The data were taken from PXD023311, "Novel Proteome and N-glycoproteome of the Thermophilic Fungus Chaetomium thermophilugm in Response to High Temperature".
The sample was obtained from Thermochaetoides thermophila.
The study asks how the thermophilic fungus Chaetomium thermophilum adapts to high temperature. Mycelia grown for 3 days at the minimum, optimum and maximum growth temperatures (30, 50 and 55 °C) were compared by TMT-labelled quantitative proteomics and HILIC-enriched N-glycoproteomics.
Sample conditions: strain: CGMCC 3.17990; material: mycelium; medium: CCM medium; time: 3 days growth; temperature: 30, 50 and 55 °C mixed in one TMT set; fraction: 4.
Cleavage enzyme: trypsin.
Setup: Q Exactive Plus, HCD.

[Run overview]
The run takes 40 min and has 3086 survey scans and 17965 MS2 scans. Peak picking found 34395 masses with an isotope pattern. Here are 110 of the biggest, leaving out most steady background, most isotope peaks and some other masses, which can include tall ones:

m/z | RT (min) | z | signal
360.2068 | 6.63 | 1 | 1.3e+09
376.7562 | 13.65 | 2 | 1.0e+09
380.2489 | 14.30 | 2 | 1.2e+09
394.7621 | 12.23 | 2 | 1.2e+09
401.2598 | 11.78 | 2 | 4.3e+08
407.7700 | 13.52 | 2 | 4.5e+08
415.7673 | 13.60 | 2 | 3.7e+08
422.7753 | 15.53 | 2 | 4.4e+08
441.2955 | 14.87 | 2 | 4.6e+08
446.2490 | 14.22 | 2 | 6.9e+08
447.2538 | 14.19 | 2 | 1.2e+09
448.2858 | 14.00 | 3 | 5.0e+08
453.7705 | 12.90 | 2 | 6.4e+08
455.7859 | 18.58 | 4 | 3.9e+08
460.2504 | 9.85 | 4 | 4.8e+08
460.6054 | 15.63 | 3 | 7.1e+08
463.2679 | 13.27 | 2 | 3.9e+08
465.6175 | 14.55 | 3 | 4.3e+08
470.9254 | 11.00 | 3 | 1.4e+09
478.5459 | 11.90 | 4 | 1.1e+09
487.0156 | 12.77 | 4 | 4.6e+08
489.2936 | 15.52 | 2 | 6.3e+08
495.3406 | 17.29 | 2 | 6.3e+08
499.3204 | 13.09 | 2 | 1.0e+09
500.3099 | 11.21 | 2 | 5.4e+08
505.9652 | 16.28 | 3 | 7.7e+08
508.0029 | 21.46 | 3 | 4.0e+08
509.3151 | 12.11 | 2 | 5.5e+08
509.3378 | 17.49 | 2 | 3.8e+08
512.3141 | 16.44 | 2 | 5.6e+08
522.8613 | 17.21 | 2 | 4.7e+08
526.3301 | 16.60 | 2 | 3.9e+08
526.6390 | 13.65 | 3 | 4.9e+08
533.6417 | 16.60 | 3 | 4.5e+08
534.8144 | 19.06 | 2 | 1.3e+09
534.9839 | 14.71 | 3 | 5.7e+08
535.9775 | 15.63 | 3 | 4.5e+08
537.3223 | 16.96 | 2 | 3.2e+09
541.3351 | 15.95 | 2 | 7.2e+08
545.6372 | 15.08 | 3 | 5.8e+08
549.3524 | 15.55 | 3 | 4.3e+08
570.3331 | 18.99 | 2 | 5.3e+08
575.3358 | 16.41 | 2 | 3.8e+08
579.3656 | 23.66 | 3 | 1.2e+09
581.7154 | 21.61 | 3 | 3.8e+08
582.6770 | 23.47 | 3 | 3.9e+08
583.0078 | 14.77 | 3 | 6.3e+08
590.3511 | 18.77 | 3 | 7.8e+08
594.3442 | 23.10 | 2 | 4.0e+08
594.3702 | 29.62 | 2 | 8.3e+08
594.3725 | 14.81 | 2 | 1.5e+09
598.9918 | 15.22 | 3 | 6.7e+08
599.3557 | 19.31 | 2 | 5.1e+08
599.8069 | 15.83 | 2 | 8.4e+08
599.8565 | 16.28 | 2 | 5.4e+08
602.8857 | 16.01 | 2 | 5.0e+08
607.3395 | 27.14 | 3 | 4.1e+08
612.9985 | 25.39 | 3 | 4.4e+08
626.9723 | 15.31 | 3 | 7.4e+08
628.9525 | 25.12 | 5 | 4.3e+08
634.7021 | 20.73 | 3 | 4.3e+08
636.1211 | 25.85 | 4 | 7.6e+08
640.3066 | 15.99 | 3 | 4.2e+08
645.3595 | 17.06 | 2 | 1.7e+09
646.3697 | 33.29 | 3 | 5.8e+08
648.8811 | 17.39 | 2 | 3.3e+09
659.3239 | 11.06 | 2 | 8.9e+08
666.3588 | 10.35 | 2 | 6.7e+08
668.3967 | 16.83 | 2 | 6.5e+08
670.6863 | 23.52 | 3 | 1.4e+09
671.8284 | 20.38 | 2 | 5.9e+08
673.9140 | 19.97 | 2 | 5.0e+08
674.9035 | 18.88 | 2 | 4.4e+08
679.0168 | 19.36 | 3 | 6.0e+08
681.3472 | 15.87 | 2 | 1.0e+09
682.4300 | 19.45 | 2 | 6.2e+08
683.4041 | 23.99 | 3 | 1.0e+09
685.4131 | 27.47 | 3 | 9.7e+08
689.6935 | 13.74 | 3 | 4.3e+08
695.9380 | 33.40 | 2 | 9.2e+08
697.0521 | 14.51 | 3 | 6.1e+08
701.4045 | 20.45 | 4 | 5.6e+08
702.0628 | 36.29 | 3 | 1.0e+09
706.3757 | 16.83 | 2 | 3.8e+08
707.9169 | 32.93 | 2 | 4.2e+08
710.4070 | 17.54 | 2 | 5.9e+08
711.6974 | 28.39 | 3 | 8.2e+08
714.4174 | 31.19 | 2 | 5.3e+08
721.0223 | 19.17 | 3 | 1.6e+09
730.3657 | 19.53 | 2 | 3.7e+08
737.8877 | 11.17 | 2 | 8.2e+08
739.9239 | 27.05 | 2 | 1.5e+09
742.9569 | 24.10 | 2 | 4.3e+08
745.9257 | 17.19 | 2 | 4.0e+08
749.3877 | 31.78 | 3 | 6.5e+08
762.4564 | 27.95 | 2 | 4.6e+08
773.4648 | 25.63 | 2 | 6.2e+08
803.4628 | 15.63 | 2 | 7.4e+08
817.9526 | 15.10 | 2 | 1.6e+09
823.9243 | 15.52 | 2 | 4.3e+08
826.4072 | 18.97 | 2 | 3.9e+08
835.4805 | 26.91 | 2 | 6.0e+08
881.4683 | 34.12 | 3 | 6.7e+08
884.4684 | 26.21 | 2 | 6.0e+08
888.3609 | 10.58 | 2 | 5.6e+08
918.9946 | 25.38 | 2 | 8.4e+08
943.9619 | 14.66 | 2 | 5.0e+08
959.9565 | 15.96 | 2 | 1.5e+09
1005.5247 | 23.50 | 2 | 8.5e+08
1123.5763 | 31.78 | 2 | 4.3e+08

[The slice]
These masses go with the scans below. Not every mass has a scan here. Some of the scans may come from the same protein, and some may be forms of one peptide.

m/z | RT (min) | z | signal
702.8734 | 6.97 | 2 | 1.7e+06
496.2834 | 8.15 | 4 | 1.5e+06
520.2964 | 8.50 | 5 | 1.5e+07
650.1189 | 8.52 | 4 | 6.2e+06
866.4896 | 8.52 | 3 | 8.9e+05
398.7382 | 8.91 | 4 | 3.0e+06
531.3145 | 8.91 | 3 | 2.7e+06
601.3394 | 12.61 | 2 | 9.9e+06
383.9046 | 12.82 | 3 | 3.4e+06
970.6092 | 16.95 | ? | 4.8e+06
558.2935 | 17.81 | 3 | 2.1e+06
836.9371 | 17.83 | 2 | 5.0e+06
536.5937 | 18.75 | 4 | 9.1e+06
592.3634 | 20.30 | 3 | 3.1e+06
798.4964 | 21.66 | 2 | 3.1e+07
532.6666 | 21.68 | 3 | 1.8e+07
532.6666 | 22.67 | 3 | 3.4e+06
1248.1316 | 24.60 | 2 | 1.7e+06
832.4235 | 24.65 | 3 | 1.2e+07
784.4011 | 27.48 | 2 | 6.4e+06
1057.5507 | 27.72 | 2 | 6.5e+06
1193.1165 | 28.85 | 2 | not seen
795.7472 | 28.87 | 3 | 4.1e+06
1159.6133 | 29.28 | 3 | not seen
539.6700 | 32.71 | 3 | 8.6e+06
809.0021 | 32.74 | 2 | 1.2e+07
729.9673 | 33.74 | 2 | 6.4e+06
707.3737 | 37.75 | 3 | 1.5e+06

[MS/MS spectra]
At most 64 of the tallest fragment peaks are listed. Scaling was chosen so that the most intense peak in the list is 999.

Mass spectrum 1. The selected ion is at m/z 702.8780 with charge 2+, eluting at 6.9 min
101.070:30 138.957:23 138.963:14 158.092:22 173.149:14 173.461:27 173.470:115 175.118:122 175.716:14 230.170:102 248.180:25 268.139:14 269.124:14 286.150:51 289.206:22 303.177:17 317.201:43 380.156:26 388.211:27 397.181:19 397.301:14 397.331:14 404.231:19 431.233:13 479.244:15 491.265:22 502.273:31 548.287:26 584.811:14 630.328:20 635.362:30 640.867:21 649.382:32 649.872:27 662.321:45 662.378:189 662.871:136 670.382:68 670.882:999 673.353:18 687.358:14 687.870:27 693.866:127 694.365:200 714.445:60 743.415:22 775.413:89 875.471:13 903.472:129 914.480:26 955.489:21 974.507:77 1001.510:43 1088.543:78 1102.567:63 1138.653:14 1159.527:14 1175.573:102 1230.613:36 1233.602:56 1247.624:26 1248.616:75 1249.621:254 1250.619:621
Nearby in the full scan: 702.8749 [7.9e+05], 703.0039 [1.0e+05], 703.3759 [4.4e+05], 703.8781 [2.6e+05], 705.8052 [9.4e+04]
Marked peaks:
175.12,y1
303.18,y2
431.23,y3
502.27,y4
630.33,y5
743.42,y6
914.48,y8
1001.51,y9
1088.54,y10
317.20,b1
404.23,b2
491.27,b3
548.29,b4
775.41,b6
903.47,b7
974.51,b8
1102.57,b9
1230.61,b10
158.09,y1-NH3
286.15,y2-NH3
289.21,a1
875.47,a7
693.87,precursor-H2O(2+)
694.37,precursor-NH3(2+)
101.07,immonium Q
230.17,tag ion
Ranked matches:
  [TMT6plex]-SSSGNLQAQQR (90%)
Protein: Actin cytoskeleton-regulatory complex protein SLA1 (CTHT_0003190, G0RZJ6, Chaetomium thermophilum)

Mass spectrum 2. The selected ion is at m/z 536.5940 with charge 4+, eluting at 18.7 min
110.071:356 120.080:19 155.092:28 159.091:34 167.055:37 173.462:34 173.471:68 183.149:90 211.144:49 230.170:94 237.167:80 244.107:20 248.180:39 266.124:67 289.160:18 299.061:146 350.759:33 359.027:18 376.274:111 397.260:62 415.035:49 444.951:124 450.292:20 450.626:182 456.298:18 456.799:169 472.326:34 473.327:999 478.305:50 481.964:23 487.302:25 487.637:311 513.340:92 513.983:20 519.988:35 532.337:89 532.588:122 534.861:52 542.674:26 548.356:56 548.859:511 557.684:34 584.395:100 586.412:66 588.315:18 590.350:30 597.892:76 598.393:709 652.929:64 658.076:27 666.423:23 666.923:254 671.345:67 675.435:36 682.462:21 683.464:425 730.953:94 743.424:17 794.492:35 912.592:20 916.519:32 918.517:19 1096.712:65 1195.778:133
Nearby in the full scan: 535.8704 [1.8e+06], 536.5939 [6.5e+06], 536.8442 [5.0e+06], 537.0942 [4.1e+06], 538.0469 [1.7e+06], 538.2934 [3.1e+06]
Marked peaks:
376.27,y1
473.33,y2
237.17,y2(2+)
586.41,y3
683.46,y4
350.76,b2(2+)
912.59,b4
456.80,b4(2+)
513.34,b5(2+)
1096.71,b6
548.86,b6(2+)
1195.78,b7
598.39,b7(2+)
666.92,b8(2+)
444.95,b8(3+)
730.95,b9(2+)
487.64,b9(3+)
519.99,b10(3+)
557.68,b11(3+)
456.30,y2-NH3
794.49,y5-NH3
532.34,precursor-NH3(4+)
183.15,internal-PL-CO
211.14,internal-PL
266.12,internal-HQ
110.07,immonium H
230.17,tag ion
532.59,precursor-NH3(4+) 13C
Ranked matches:
  [TMT6plex]-LK[TMT6plex]PDLAVHQPLPK[TMT6plex] (99%)
Protein: Transcription initiation factor IIF subunit beta (CTHT_0003460, G0RZM2, Chaetomium thermophilum)

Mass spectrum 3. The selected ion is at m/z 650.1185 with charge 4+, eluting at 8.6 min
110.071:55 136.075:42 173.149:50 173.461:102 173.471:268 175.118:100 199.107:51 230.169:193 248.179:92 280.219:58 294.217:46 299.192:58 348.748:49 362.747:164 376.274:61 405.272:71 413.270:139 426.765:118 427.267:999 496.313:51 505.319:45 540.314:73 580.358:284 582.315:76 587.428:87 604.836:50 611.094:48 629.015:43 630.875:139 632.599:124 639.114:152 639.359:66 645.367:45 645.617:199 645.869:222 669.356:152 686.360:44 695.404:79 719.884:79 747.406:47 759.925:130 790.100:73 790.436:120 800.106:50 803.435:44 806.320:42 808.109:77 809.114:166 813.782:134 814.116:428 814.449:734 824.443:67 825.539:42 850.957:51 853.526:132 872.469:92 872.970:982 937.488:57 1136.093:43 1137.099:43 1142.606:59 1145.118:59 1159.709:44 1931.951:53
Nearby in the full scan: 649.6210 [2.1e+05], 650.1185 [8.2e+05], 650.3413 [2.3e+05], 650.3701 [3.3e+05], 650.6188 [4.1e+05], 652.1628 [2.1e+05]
Marked peaks:
376.27,y1
505.32,y2
496.31,y4(2+)
1159.71,y6
580.36,y6(2+)
630.88,y7(2+)
695.40,y8(2+)
759.93,y9(2+)
824.44,y10(2+)
872.97,y11(2+)
582.32,y11(3+)
937.49,y12(2+)
587.43,b1
294.22,b1(2+)
362.75,b2(2+)
853.53,b3
427.27,b3(2+)
540.31,b5(2+)
604.84,b6(2+)
669.36,b7(2+)
719.88,b8(2+)
825.54,a3
645.62,precursor-H2O(4+)
645.87,precursor-NH3(4+)
199.11,internal-TP
110.07,immonium H
230.17,tag ion
Ranked matches:
  [TMT6plex]-K[TMT6plex]HEPEEETPAK[TMT6plex]EEK[TMT6plex] (99%)
Protein: Nucleolar protein 58 (CTHT_0006520, G0RYF6, Chaetomium thermophilum)

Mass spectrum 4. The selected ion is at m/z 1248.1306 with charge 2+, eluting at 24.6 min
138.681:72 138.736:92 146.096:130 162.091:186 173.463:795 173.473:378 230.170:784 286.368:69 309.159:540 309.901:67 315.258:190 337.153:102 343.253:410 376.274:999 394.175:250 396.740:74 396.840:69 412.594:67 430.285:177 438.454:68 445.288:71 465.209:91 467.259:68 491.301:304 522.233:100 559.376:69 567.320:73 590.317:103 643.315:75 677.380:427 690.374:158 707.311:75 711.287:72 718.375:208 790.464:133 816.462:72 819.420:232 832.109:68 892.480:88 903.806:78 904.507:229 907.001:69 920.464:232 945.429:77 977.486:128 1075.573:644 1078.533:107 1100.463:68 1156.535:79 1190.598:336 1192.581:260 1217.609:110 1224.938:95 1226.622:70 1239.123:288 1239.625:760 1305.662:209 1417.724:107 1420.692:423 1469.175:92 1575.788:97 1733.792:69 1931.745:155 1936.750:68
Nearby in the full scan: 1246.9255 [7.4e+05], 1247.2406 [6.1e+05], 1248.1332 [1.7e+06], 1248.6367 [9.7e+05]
Marked peaks:
376.27,y1
491.30,y2
677.38,y3
790.46,y4
904.51,y5
1075.57,y7
1190.60,y8
1417.72,y10
1575.79,y12
343.25,b1
430.29,b2
590.32,b3
718.38,b4
819.42,b5
920.46,b6
977.49,b7
1078.53,b8
1192.58,b9
1305.66,b10
1420.69,b11
315.26,a1
690.37,a4
1239.12,precursor-H2O(2+)
1239.63,precursor-NH3(2+)
230.17,tag ion
Ranked matches:
  [TMT6plex]-ISC[Carbamidomethyl]QTTGTNIN[Deamidated]GNNLWDK[TMT6plex] (99%)
Protein: SH3b domain-containing protein (CTHT_0004310, G0RZV2, Chaetomium thermophilum)

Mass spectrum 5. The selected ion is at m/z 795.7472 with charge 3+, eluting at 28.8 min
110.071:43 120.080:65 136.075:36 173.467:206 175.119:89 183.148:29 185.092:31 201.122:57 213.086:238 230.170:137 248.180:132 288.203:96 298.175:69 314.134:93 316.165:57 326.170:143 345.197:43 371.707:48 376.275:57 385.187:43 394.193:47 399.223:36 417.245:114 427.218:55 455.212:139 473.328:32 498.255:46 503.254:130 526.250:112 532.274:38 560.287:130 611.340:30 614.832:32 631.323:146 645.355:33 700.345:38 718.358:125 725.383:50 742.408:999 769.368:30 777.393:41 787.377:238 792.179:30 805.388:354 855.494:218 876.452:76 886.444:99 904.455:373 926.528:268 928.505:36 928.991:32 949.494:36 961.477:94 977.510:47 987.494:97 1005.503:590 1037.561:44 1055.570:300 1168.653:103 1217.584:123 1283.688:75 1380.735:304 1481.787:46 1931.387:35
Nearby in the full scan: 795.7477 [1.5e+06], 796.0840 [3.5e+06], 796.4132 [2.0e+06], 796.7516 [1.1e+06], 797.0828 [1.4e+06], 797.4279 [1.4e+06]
Marked peaks:
175.12,y1
288.20,y2
417.25,y3
532.27,y4
645.36,y5
742.41,y6
371.71,y6(2+)
855.49,y7
926.53,y8
1055.57,y9
1168.65,y10
1283.69,y11
1380.74,y12
1481.79,y13
560.29,b3
631.32,b4
718.36,b5
805.39,b6
904.46,b7
1005.50,b8
1217.58,b10
725.38,y6-NH3
1037.56,y9-H2O
700.35,b5-H2O
787.38,b6-H2O
886.44,b7-H2O
987.49,b8-H2O
777.39,a6
977.51,a8
185.09,internal-PD-CO
201.12,internal-VT
213.09,internal-PD
298.18,internal-VTP
314.13,internal-TPD
326.17,internal-PDI
427.22,internal-TPDI
455.21,internal-PDIE
526.25,internal-PDIEA
230.17,tag ion
Ranked matches:
  [TMT6plex]-SNEASSVTPDIEAIPIDELR (99%)
Protein: E3 ubiquitin protein ligase (CTHT_0025710, G0S619, Chaetomium thermophilum)

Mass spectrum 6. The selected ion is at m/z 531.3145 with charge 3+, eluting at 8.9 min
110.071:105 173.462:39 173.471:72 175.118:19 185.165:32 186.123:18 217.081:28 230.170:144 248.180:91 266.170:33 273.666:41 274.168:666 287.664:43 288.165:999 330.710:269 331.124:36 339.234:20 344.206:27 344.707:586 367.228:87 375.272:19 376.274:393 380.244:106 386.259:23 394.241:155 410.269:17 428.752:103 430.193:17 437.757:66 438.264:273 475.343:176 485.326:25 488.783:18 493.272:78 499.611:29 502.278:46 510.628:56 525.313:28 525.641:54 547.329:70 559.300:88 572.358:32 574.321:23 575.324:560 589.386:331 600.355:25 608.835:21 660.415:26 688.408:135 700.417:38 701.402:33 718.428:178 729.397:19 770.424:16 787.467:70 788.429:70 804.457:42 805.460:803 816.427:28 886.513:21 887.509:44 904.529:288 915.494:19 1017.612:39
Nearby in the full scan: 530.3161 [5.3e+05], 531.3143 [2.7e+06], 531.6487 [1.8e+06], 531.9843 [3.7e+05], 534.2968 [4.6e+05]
Marked peaks:
376.27,y1
475.34,y2
589.39,y3
718.43,y4
805.46,y5
904.53,y6
1017.61,y7
367.23,b1
438.26,b2
575.32,b3
288.17,b3(2+)
688.41,b4
344.71,b4(2+)
394.24,b5(2+)
437.76,b6(2+)
502.28,b7(2+)
559.30,b8(2+)
608.84,b9(2+)
572.36,y3-NH3
700.42,y4-H2O
701.40,y4-NH3
788.43,y5-NH3
886.51,y6-H2O
887.51,y6-NH3
428.75,b6-H2O(2+)
493.27,b7-H2O(2+)
339.23,a1
410.27,a2
547.33,a3
660.42,a4
525.31,precursor-H2O(3+)
525.64,precursor-NH3(3+)
217.08,internal-SE
331.12,internal-SEN
430.19,internal-VSEN
110.07,immonium H
230.17,tag ion
Ranked matches:
  [TMT6plex]-HAHLVSENVK[TMT6plex] (99%)
Protein: NAD(P)-binding domain-containing protein (CTHT_0031900, G0S4W4, Chaetomium thermophilum)

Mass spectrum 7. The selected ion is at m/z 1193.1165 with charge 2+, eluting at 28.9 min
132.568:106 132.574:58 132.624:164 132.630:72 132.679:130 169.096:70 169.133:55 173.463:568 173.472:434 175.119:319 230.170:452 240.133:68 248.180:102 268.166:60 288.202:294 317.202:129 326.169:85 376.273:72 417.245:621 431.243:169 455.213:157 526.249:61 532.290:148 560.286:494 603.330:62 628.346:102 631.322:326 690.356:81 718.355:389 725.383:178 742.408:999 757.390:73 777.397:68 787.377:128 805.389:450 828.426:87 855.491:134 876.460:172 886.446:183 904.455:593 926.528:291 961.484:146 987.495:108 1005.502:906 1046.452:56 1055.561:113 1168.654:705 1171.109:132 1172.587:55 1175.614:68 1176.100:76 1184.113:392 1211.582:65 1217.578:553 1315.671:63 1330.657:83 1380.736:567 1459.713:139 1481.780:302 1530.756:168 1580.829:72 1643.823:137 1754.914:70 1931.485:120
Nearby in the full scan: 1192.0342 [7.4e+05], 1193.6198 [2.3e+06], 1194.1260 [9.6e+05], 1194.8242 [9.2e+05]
Same neutral mass as scan 5, at another charge and at about the same time. Recurring here: scan 5's y3, y6, y7, y8, y9, y10, y12 and y13.
Marked peaks:
175.12,y1
288.20,y2
417.25,y3
742.41,y6
855.49,y7
926.53,y8
1055.56,y9
1168.65,y10
1380.74,y12
1481.78,y13
1754.91,y16
317.20,b1
431.24,b2
560.29,b3
631.32,b4
718.36,b5
805.39,b6
904.46,b7
1005.50,b8
1217.58,b10
1330.66,b11
1459.71,b12
1530.76,b13
1643.82,b14
725.38,y6-NH3
787.38,b6-H2O
886.45,b7-H2O
987.50,b8-H2O
532.29,a3
603.33,a4
690.36,a5
777.40,a6
876.46,a7
1184.11,precursor-H2O(2+)
326.17,internal-PDI
455.21,internal-PDIE
526.25,internal-PDIEA
230.17,tag ion
Ranked matches:
  [TMT6plex]-SNEASSVTPDIEAIPIDELR (99%)
Protein: E3 ubiquitin protein ligase (CTHT_0025710, G0S619, Chaetomium thermophilum)

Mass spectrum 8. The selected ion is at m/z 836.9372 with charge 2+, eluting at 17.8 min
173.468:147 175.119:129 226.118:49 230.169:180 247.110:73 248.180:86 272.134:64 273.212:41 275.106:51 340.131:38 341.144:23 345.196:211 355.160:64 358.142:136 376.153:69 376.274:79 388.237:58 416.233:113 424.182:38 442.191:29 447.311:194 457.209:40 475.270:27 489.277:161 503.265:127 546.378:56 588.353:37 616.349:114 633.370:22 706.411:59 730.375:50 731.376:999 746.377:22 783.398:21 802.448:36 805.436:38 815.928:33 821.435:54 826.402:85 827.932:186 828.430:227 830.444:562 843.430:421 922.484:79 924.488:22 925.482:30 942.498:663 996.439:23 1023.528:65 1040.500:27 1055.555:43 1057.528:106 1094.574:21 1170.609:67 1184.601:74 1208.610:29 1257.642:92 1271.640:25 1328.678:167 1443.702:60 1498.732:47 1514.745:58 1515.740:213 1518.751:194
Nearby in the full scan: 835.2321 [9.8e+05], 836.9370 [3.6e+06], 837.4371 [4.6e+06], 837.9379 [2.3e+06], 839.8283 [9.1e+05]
Marked peaks:
175.12,y1
489.28,y4
746.38,y6
843.43,y7
942.50,y8
1057.53,y9
1170.61,y10
1257.64,y11
1328.68,y12
345.20,b1
416.23,b2
503.27,b3
616.35,b4
731.38,b5
830.44,b6
1055.56,b8
1184.60,b9
1271.64,b10
272.13,y2-NH3
826.40,y7-NH3
924.49,y8-H2O
1040.50,y9-NH3
388.24,a2
475.27,a3
588.35,a4
802.45,a6
827.93,precursor-H2O(2+)
828.43,precursor-NH3(2+)
226.12,internal-PQ
355.16,internal-PQE
442.19,internal-PQES
230.17,tag ion
Ranked matches:
  [TMT6plex]-DASLDVPQESLNR (99%)
Protein: Eukaryotic translation initiation factor 3 subunit C (NIP1, G0SFL2, Chaetomium thermophilum)

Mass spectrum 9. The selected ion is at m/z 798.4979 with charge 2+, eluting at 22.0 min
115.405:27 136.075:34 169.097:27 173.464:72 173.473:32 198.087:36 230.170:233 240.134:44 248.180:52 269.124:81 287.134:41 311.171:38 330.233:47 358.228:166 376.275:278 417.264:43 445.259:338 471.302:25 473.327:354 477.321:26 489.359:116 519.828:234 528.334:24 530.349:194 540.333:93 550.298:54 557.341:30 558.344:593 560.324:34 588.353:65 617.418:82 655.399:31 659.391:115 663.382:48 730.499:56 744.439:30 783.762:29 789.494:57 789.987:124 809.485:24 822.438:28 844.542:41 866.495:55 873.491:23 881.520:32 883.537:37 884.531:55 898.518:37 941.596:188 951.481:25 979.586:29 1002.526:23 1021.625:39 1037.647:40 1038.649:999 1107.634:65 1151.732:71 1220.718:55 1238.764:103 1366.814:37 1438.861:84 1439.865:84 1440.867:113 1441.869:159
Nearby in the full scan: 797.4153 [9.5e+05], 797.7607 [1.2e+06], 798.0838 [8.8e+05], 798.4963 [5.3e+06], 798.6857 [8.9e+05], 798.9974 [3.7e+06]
Marked peaks:
376.28,y1
489.36,y2
617.42,y3
730.50,y4
844.54,y5
941.60,y6
471.30,y6(2+)
1038.65,y7
519.83,y7(2+)
1151.73,y8
1238.76,y9
358.23,b1
445.26,b2
558.34,b3
655.40,b4
866.50,b6
1107.63,b8
1220.72,b9
1021.63,y7-NH3
540.33,b3-H2O
330.23,a1
417.26,a2
530.35,a3
789.49,precursor-H2O(2+)
789.99,precursor-NH3(2+)
550.30,internal-PPNLQ
663.38,internal-PPNLQI
230.17,tag ion
Ranked matches:
  [TMT6plex]-QSLPPNLQIK[TMT6plex] (99%)
Protein: 60S ribosomal protein L38-like protein (CTHT_0065470, G0SG89, Chaetomium thermophilum)

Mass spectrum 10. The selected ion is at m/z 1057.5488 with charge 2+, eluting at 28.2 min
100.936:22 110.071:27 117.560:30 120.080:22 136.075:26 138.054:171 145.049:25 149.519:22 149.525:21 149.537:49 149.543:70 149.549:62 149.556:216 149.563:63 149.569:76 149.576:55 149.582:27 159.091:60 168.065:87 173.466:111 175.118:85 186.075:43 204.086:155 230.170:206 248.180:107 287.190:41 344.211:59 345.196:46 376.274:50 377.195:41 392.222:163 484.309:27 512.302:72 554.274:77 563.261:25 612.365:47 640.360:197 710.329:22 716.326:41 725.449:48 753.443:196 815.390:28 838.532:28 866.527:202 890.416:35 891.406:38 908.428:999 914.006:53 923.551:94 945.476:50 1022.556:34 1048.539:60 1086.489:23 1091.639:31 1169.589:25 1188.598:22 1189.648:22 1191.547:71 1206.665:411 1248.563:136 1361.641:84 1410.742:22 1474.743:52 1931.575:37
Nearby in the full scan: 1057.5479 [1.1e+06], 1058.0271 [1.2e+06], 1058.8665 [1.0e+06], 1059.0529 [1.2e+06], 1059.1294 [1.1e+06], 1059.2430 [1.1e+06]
Marked peaks:
175.12,y1
377.20,y3
563.26,y5
710.33,y6
908.43,y8
1191.55,y11
1248.56,y12
1361.64,y13
1474.74,y14
287.19,b1
344.21,b2
512.30,b4
640.36,b5
753.44,b6
866.53,b7
923.55,b8
1091.64,b10
1206.67,b11
890.42,y8-H2O
891.41,y8-NH3
1189.65,b11-NH3
484.31,a4
612.37,a5
725.45,a6
838.53,a7
1048.54,precursor-H2O(2+)
120.08,immonium F
230.17,tag ion
Ranked matches:
  [TMT6plex]-GGPAQLLGPADPTFGEAMR (99%)
Protein: Uncharacterized protein (CTHT_0050680, G0SD36, Chaetomium thermophilum)

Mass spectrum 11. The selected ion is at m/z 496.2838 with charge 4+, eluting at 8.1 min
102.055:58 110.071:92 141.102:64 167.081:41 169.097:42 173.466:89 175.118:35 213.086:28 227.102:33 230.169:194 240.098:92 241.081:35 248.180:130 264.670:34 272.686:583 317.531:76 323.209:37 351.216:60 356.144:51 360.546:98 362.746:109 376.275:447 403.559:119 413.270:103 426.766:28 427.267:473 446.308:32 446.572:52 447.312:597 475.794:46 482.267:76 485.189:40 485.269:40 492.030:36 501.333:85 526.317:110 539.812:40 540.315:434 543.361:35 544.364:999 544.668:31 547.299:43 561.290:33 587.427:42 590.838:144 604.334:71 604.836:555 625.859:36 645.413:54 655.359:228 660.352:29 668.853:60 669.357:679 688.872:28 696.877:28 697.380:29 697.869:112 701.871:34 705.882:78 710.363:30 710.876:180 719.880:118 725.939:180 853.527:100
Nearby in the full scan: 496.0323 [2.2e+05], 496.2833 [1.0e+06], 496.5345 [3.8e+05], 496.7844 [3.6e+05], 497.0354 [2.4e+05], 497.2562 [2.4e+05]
Against scan 3, this peptide measures about 615.34 Da lighter. Shared peaks include that scan's b2(2+), b3, b3(2+), b5(2+), b6(2+), b7(2+), b8(2+) and y1. Shifted by that mass, divided by the ion's charge: that scan's y6 to 544.36 (y3 here), y6(2+) to 272.69 (y3(2+) here), y7(2+) to 323.21 (y4(2+) here).
Marked peaks:
376.28,y1
447.31,y2
544.36,y3
272.69,y3(2+)
645.41,y4
323.21,y4(2+)
587.43,b1
362.75,b2(2+)
853.53,b3
427.27,b3(2+)
475.79,b4(2+)
317.53,b4(3+)
540.32,b5(2+)
360.55,b5(3+)
604.84,b6(2+)
403.56,b6(3+)
669.36,b7(2+)
446.57,b7(3+)
719.88,b8(2+)
660.35,b7-H2O(2+)
710.88,b8-H2O(2+)
492.03,precursor-NH3(4+)
141.10,internal-PA-CO
169.10,internal-PA
227.10,internal-EP
356.14,internal-EPE
485.19,internal-EPEE
102.06,immonium E
110.07,immonium H
230.17,tag ion
Ranked matches:
  [TMT6plex]-K[TMT6plex]HEPEEETPAK[TMT6plex] (99%)
Protein: Nucleolar protein 58 (CTHT_0006520, G0RYF6, Chaetomium thermophilum)

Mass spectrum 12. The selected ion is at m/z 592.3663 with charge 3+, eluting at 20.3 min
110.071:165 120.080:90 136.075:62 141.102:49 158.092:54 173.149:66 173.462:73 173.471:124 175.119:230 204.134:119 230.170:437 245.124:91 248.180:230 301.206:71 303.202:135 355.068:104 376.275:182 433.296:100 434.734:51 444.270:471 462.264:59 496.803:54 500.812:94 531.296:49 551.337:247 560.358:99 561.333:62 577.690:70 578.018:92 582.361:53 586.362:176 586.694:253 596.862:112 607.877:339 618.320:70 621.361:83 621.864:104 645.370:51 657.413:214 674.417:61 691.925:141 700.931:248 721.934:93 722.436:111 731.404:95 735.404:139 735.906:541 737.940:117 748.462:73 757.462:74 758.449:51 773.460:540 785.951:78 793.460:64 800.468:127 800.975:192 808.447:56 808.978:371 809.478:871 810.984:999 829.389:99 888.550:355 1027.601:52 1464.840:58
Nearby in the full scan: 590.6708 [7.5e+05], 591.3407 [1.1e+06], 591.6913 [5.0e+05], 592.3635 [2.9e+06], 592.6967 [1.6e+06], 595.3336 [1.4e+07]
Marked peaks:
175.12,y1
462.26,y4
561.33,y5
674.42,y6
888.55,y8
737.94,y11(2+)
301.21,b1
444.27,b4(2+)
500.81,b5(2+)
551.34,b6(2+)
607.88,b7(2+)
657.41,b8(2+)
700.93,b9(2+)
757.46,b10(2+)
158.09,y1-NH3
245.12,y2-NH3
691.93,b9-H2O(2+)
748.46,b10-H2O(2+)
586.36,precursor-H2O(3+)
230.17,tag ion
586.69,precursor-H2O(3+) 13C
Ranked matches:
  [TMT6plex]-AGK[TMT6plex]D[Carbamidomethyl]LTIVSLSR (75%)
  something unlisted (25%)
Protein: Pyruvate dehydrogenase E1 component subunit beta, mitochondrial (CTHT_0006350, G0RYE0, Chaetomium thermophilum), if the peptide is right

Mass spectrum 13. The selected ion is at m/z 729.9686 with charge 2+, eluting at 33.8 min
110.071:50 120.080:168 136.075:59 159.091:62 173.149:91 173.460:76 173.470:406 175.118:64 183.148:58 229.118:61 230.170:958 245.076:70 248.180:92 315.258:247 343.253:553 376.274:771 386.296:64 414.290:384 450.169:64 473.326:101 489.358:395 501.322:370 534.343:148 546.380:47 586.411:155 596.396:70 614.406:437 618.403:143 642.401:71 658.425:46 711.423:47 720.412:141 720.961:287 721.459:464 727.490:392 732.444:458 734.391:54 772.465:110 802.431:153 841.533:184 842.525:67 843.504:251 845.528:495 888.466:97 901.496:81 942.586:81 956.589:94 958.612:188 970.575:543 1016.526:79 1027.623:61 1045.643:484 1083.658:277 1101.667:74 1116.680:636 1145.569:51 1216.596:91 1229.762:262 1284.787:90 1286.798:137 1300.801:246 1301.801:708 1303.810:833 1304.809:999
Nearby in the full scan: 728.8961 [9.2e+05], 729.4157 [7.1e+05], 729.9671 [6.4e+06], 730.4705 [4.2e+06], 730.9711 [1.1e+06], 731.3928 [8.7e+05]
Marked peaks:
376.27,y1
489.36,y2
618.40,y3
732.44,y4
845.53,y5
958.61,y6
1045.64,y7
1116.68,y8
343.25,b1
414.29,b2
501.32,b3
614.41,b4
727.49,b5
841.53,b6
970.58,b7
1083.66,b8
1027.62,y7-H2O
596.40,b4-H2O
315.26,a1
386.30,a2
473.33,a3
586.41,a4
942.59,a7
720.96,precursor-H2O(2+)
721.46,precursor-NH3(2+)
230.17,tag ion
Ranked matches:
  [TMT6plex]-LASLLNELK[TMT6plex] (99%)
Protein: Nucleolar protein 58 (CTHT_0006520, G0RYF6, Chaetomium thermophilum)

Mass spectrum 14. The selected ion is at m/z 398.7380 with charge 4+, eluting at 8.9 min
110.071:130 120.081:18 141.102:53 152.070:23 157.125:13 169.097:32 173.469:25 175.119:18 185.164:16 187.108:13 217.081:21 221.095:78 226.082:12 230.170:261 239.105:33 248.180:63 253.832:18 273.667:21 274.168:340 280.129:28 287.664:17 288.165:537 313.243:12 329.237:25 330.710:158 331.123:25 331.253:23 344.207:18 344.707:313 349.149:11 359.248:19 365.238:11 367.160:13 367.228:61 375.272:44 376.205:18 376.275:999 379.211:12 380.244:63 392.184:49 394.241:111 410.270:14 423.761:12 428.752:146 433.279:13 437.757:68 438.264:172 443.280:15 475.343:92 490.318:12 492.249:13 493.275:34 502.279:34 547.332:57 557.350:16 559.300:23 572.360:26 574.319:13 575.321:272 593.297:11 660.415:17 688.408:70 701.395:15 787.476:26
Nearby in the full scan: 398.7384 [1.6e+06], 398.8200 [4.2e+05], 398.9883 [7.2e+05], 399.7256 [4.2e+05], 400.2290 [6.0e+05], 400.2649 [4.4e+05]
Same neutral mass as scan 6, at another charge and at about the same time. Recurring here: that scan's b4, b4(2+), b5(2+), b6(2+), b7(2+), b8(2+), y1 and y2.
Marked peaks:
376.28,y1
475.34,y2
367.23,b1
438.26,b2
575.32,b3
288.17,b3(2+)
688.41,b4
344.71,b4(2+)
787.48,b5
394.24,b5(2+)
437.76,b6(2+)
502.28,b7(2+)
559.30,b8(2+)
359.25,y1-NH3
572.36,y3-NH3
701.40,y4-NH3
428.75,b6-H2O(2+)
493.28,b7-H2O(2+)
410.27,a2
547.33,a3
660.42,a4
169.10,internal-VS-H2O
187.11,internal-VS
217.08,internal-SE
331.12,internal-SEN
110.07,immonium H
230.17,tag ion
Ranked matches:
  [TMT6plex]-HAHLVSENVK[TMT6plex] (99%)
Protein: NAD(P)-binding domain-containing protein (CTHT_0031900, G0S4W4, Chaetomium thermophilum)

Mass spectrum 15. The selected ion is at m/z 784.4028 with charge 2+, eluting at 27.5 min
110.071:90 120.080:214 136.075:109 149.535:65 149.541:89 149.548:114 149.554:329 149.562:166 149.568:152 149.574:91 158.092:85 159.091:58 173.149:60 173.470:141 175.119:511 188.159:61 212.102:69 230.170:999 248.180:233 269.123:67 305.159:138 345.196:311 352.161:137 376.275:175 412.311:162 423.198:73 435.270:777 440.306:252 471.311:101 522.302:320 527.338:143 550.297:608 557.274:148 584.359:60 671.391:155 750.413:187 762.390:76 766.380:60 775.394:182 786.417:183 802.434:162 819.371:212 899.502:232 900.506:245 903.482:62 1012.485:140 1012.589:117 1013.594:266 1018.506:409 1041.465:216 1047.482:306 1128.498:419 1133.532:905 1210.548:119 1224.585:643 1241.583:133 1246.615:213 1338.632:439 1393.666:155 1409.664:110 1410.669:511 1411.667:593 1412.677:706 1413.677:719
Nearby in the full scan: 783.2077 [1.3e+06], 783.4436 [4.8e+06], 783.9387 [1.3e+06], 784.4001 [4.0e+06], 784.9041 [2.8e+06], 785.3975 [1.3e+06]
Marked peaks:
175.12,y1
435.27,y3
550.30,y4
1041.47,y9
1128.50,y10
1241.58,y11
440.31,b2
527.34,b3
584.36,b4
671.39,b5
802.43,b6
903.48,b7
1018.51,b8
1133.53,b9
1246.62,b10
158.09,y1-NH3
305.16,y2-NH3
412.31,a2
775.39,precursor-H2O(2+)
120.08,immonium F
230.17,tag ion
Ranked matches:
  [TMT6plex]-PISGSMTDDLFR (99%)
Protein: Nucleolar protein 58 (CTHT_0006520, G0RYF6, Chaetomium thermophilum)

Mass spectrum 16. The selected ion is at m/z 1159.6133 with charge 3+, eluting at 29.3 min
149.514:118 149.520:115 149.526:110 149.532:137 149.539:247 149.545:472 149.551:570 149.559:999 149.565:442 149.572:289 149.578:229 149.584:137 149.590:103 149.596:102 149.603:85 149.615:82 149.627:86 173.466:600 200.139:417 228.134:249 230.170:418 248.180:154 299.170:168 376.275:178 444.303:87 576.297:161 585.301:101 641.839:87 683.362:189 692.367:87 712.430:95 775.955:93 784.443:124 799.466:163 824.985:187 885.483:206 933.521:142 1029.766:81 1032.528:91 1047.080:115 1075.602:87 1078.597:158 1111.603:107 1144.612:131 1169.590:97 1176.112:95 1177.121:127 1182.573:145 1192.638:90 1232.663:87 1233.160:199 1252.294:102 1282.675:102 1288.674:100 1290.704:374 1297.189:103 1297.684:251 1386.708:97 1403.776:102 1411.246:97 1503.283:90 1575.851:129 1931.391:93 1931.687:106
Marked peaks: nothing assigned
Ranked matches: unidentified

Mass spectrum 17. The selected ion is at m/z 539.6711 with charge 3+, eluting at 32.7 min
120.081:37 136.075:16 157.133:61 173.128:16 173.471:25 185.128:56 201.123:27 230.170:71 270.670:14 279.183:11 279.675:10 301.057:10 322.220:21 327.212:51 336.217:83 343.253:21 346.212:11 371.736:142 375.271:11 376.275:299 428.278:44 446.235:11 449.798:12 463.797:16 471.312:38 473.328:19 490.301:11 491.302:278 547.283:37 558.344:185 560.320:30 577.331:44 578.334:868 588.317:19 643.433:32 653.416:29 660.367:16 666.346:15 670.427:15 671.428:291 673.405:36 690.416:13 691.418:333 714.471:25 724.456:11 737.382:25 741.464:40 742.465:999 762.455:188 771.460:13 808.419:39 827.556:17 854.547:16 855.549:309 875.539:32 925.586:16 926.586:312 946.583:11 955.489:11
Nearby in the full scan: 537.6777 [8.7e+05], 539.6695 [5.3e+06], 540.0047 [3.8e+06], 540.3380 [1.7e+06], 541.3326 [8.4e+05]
Marked peaks:
376.28,y1
491.30,y2
578.33,y3
691.42,y4
346.21,y4(2+)
762.46,y5
875.54,y6
946.58,y7
343.25,b1
471.31,b2
558.34,b3
671.43,b4
742.47,b5
855.55,b6
926.59,b7
560.32,y3-H2O
673.41,y4-H2O
653.42,b4-H2O
724.46,b5-H2O
643.43,a4
714.47,a5
827.56,a6
157.13,internal-LA-CO
173.13,internal-SL-CO
185.13,internal-LA
201.12,internal-SL
230.17,tag ion
Ranked matches:
  [TMT6plex]-LQSLALALSDK[TMT6plex] (99%)
Protein: Eukaryotic translation initiation factor 3 subunit C (NIP1, G0SFL2, Chaetomium thermophilum)

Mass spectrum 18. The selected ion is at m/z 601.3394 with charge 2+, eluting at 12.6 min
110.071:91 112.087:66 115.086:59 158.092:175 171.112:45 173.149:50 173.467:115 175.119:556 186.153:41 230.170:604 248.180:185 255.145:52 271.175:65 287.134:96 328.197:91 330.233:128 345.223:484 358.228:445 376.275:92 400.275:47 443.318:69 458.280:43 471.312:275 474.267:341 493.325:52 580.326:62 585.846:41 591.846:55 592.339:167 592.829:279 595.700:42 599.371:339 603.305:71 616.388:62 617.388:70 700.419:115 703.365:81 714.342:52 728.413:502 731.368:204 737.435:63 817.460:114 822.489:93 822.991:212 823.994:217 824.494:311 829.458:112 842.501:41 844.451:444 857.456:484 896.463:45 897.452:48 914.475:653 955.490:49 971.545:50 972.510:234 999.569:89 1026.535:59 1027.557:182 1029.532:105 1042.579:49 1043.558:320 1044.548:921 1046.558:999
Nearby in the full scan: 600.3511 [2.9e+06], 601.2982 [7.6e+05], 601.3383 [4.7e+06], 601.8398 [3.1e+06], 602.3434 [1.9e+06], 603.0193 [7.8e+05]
Marked peaks:
175.12,y1
345.22,y3
474.27,y4
603.31,y5
731.37,y6
844.45,y7
358.23,b1
471.31,b2
599.37,b3
728.41,b4
857.46,b5
914.48,b6
1027.56,b7
158.09,y1-NH3
271.18,y2-NH3
328.20,y3-NH3
714.34,y6-NH3
896.46,b6-H2O
897.45,b6-NH3
330.23,a1
443.32,a2
700.42,a4
829.46,a5
999.57,a7
592.34,precursor-H2O(2+)
592.83,precursor-NH3(2+)
171.11,internal-GL
112.09,immonium R-NH3
230.17,tag ion
Ranked matches:
  [TMT6plex]-QIQEEGLR (99%)
Protein: Eukaryotic translation initiation factor 3 subunit C (NIP1, G0SFL2, Chaetomium thermophilum)

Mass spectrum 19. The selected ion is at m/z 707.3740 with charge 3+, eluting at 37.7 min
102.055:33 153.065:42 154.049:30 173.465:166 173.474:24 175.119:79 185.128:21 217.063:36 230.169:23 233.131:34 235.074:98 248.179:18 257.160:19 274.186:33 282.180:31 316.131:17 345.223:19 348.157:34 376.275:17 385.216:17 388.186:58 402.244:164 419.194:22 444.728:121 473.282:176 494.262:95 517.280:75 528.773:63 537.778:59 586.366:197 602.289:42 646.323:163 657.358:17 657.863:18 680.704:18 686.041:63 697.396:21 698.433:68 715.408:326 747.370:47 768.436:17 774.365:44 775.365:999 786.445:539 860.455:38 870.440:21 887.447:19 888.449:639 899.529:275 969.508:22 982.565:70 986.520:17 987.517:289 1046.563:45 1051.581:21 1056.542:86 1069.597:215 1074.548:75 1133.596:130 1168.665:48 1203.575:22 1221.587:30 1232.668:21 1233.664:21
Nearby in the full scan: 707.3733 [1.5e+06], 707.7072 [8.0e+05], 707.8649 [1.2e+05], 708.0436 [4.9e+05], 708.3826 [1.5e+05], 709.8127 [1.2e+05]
Marked peaks:
175.12,y1
274.19,y2
345.22,y3
402.24,y4
473.28,y5
586.37,y6
715.41,y7
786.45,y8
899.53,y9
1046.56,y10
1133.60,y11
1232.67,y12
517.28,b3
646.32,b4
775.37,b5
888.45,b6
987.52,b7
1074.55,b8
1221.59,b9
257.16,y2-NH3
385.22,y4-NH3
697.40,y7-H2O
768.44,y8-H2O
982.57,y10-CH4SO
1069.60,y11-CH4SO
1168.67,y12-CH4SO
870.44,b6-H2O
969.51,b7-H2O
1056.54,b8-H2O
1203.58,b9-H2O
747.37,a5
860.46,a6
686.04,precursor-CH4SO(3+)
185.13,internal-LA
217.06,internal-SM[Oxidation]-H2O
235.07,internal-SM[Oxidation]
348.16,internal-SM[Oxidation]L
419.19,internal-SM[Oxidation]LA
102.06,immonium E
230.17,tag ion
1233.66,y12 13C
Ranked matches:
  [TMT6plex]-DTAEEIVSM[Oxidation]LAELAGAVR (99%)
Protein: Actin cytoskeleton-regulatory complex protein SLA1 (CTHT_0003190, G0RZJ6, Chaetomium thermophilum)

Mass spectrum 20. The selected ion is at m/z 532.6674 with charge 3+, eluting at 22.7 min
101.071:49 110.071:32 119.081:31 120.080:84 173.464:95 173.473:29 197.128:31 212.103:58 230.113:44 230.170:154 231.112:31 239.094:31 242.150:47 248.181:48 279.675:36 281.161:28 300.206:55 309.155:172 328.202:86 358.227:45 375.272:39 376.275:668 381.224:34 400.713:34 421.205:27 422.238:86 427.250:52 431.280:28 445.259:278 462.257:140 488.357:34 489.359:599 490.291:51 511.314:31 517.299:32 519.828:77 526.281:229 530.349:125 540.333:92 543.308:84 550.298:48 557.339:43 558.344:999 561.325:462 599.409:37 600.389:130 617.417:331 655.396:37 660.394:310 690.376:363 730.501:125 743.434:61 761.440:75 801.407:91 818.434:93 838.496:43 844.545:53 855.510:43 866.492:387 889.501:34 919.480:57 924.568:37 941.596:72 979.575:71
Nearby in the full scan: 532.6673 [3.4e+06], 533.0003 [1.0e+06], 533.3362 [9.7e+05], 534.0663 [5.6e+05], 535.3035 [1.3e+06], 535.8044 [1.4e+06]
The same neutral mass as scan 9, at another charge. Recurring here: that scan's b6, y1, y2, y3, y4, y5, y6 and y7(2+).
Marked peaks:
376.28,y1
489.36,y2
617.42,y3
730.50,y4
844.55,y5
941.60,y6
519.83,y7(2+)
358.23,b1
445.26,b2
558.34,b3
655.40,b4
866.49,b6
979.58,b7
599.41,y3-H2O
600.39,y3-NH3
924.57,y6-NH3
511.31,y7-NH3(2+)
427.25,b2-H2O
540.33,b3-H2O
530.35,a3
838.50,a6
212.10,internal-PN
242.15,internal-LQ
309.16,internal-PPN
422.24,internal-LPPN
550.30,internal-PPNLQ
101.07,immonium Q
230.17,tag ion
Ranked matches:
  [TMT6plex]-QSLPPNLQIK[TMT6plex] (99%)
Protein: 60S ribosomal protein L38-like protein (CTHT_0065470, G0SG89, Chaetomium thermophilum)

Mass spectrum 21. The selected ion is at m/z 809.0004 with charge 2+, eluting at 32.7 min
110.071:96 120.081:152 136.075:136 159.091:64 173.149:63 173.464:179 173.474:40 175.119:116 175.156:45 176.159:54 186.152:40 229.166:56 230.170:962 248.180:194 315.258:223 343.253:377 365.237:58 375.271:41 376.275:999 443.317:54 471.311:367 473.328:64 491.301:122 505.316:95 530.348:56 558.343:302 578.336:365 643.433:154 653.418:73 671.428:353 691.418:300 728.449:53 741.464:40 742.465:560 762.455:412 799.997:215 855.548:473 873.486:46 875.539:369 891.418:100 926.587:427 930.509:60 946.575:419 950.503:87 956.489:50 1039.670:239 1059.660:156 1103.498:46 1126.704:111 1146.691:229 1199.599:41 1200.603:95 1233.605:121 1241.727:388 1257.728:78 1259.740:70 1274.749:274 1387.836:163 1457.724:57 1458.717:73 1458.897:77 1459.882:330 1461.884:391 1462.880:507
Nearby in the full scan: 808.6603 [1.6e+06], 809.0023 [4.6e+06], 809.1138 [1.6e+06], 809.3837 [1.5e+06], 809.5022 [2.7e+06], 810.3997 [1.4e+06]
The same neutral mass as scan 17, at another charge and at about the same time. Recurring here: scan 17's b7, y1, y2, y3, y4, y5, y6 and y7.
Marked peaks:
376.28,y1
491.30,y2
578.34,y3
691.42,y4
762.46,y5
875.54,y6
946.58,y7
1059.66,y8
1146.69,y9
1274.75,y10
343.25,b1
471.31,b2
558.34,b3
671.43,b4
742.47,b5
855.55,b6
926.59,b7
1039.67,b8
1126.70,b9
1241.73,b10
1257.73,y10-NH3
653.42,b4-H2O
315.26,a1
443.32,a2
530.35,a3
643.43,a4
800.00,precursor-H2O(2+)
230.17,tag ion
Ranked matches:
  [TMT6plex]-LQSLALALSDK[TMT6plex] (99%)
Protein: Eukaryotic translation initiation factor 3 subunit C (NIP1, G0SFL2, Chaetomium thermophilum)

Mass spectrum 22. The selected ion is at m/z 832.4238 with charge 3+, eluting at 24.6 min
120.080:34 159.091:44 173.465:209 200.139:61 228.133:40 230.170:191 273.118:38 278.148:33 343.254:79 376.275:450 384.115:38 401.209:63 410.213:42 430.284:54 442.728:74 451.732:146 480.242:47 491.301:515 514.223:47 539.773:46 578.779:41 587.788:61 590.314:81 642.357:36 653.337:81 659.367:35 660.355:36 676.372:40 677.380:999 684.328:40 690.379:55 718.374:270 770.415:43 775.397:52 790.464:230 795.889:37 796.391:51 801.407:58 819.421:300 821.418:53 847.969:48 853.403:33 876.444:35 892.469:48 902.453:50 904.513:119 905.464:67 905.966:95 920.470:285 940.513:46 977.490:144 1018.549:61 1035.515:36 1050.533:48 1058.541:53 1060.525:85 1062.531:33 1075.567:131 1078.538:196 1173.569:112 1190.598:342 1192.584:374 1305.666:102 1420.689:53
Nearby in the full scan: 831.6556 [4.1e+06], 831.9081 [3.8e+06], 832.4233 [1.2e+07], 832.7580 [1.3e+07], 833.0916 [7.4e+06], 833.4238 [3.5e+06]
Same neutral mass as scan 4, at another charge and at about the same time. The peaks in common include scan 4's b11, y1, y2, y3, y4, y5, y7 and y8.
Marked peaks:
376.28,y1
491.30,y2
677.38,y3
790.46,y4
904.51,y5
1018.55,y6
1075.57,y7
1190.60,y8
343.25,b1
430.28,b2
590.31,b3
718.37,b4
819.42,b5
920.47,b6
977.49,b7
1078.54,b8
1192.58,b9
1305.67,b10
1420.69,b11
659.37,y3-H2O
660.36,y3-NH3
1058.54,y7-NH3
1173.57,y8-NH3
801.41,b5-H2O
902.45,b6-H2O
1060.53,b8-H2O
690.38,a4
892.47,a6
200.14,internal-NI-CO
228.13,internal-NI
273.12,internal-GTN
159.09,immonium W
230.17,tag ion
Ranked matches:
  [TMT6plex]-ISC[Carbamidomethyl]QTTGTNIN[Deamidated]GNNLWDK[TMT6plex] (99%)
Protein: SH3b domain-containing protein (CTHT_0004310, G0RZV2, Chaetomium thermophilum)

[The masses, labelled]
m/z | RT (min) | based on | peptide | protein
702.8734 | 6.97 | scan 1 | [TMT6plex]-SSSGNLQAQQR | Actin cytoskeleton-regulatory complex protein SLA1 (G0RZJ6)
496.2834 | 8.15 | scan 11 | [TMT6plex]-K[TMT6plex]HEPEEETPAK[TMT6plex] | Nucleolar protein 58 (G0RYF6)
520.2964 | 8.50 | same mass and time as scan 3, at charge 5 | [TMT6plex]-K[TMT6plex]HEPEEETPAK[TMT6plex]EEK[TMT6plex] | Nucleolar protein 58 (G0RYF6)
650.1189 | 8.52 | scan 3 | [TMT6plex]-K[TMT6plex]HEPEEETPAK[TMT6plex]EEK[TMT6plex] | Nucleolar protein 58 (G0RYF6)
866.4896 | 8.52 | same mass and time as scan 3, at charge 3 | [TMT6plex]-K[TMT6plex]HEPEEETPAK[TMT6plex]EEK[TMT6plex] | Nucleolar protein 58 (G0RYF6)
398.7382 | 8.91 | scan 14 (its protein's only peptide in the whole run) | [TMT6plex]-HAHLVSENVK[TMT6plex] | NAD(P)-binding domain-containing protein (G0S4W4) (rests on one peptide)
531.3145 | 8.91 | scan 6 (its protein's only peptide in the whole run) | [TMT6plex]-HAHLVSENVK[TMT6plex] | NAD(P)-binding domain-containing protein (G0S4W4) (rests on one peptide)
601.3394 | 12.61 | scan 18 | [TMT6plex]-QIQEEGLR | NIP1
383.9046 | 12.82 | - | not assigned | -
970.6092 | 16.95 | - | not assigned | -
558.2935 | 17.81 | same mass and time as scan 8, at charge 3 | [TMT6plex]-DASLDVPQESLNR | NIP1
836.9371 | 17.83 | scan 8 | [TMT6plex]-DASLDVPQESLNR | NIP1
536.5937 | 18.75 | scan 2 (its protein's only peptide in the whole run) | [TMT6plex]-LK[TMT6plex]PDLAVHQPLPK[TMT6plex] | Transcription initiation factor IIF subunit beta (G0RZM2) (rests on one peptide)
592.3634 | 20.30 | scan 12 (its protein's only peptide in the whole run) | [TMT6plex]-AGK[TMT6plex]D[Carbamidomethyl]LTIVSLSR (uncertain) | CTHT_0006350, if the peptide is right (rests on one peptide)
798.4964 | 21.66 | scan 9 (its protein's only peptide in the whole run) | [TMT6plex]-QSLPPNLQIK[TMT6plex] | 60S ribosomal protein L38-like protein (G0SG89) (rests on one peptide)
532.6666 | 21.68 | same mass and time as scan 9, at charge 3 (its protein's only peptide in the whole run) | [TMT6plex]-QSLPPNLQIK[TMT6plex] | 60S ribosomal protein L38-like protein (G0SG89) (rests on one peptide)
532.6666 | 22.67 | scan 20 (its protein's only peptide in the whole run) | [TMT6plex]-QSLPPNLQIK[TMT6plex] | 60S ribosomal protein L38-like protein (G0SG89) (rests on one peptide)
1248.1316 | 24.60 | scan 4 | [TMT6plex]-ISC[Carbamidomethyl]QTTGTNIN[Deamidated]GNNLWDK[TMT6plex] | SH3b domain-containing protein (G0RZV2)
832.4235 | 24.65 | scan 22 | [TMT6plex]-ISC[Carbamidomethyl]QTTGTNIN[Deamidated]GNNLWDK[TMT6plex] | SH3b domain-containing protein (G0RZV2)
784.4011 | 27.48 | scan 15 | [TMT6plex]-PISGSMTDDLFR | Nucleolar protein 58 (G0RYF6)
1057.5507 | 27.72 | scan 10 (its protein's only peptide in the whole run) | [TMT6plex]-GGPAQLLGPADPTFGEAMR | Uncharacterized protein (G0SD36) (rests on one peptide)
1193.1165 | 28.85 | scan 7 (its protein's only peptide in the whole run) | [TMT6plex]-SNEASSVTPDIEAIPIDELR | E3 ubiquitin protein ligase (G0S619) (rests on one peptide)
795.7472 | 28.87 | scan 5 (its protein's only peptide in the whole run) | [TMT6plex]-SNEASSVTPDIEAIPIDELR | E3 ubiquitin protein ligase (G0S619) (rests on one peptide)
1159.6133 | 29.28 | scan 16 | not assigned | -
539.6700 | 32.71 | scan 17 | [TMT6plex]-LQSLALALSDK[TMT6plex] | NIP1
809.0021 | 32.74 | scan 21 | [TMT6plex]-LQSLALALSDK[TMT6plex] | NIP1
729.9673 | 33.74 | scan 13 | [TMT6plex]-LASLLNELK[TMT6plex] | Nucleolar protein 58 (G0RYF6)
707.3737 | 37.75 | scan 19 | [TMT6plex]-DTAEEIVSM[Oxidation]LAELAGAVR | Actin cytoskeleton-regulatory complex protein SLA1 (G0RZJ6)

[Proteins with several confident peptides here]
- Scans 1 and 19: 2 peptides of Actin cytoskeleton-regulatory complex protein SLA1 (CTHT_0003190, G0RZJ6, Chaetomium thermophilum). These scans cover residues 383-400 and 556-566 of its 1265 residues.
- Scans 3, 11, 13 and 15: 4 peptides of Nucleolar protein 58 (CTHT_0006520, G0RYF6, Chaetomium thermophilum). These scans cover residues 73-81, 109-120 and 558-571 of its 582 residues.
- Scans 8, 17, 18 and 21: 3 peptides of Eukaryotic translation initiation factor 3 subunit C (NIP1, G0SFL2, Chaetomium thermophilum). These scans cover residues 422-434, 714-721 and 785-795 of its 866 residues.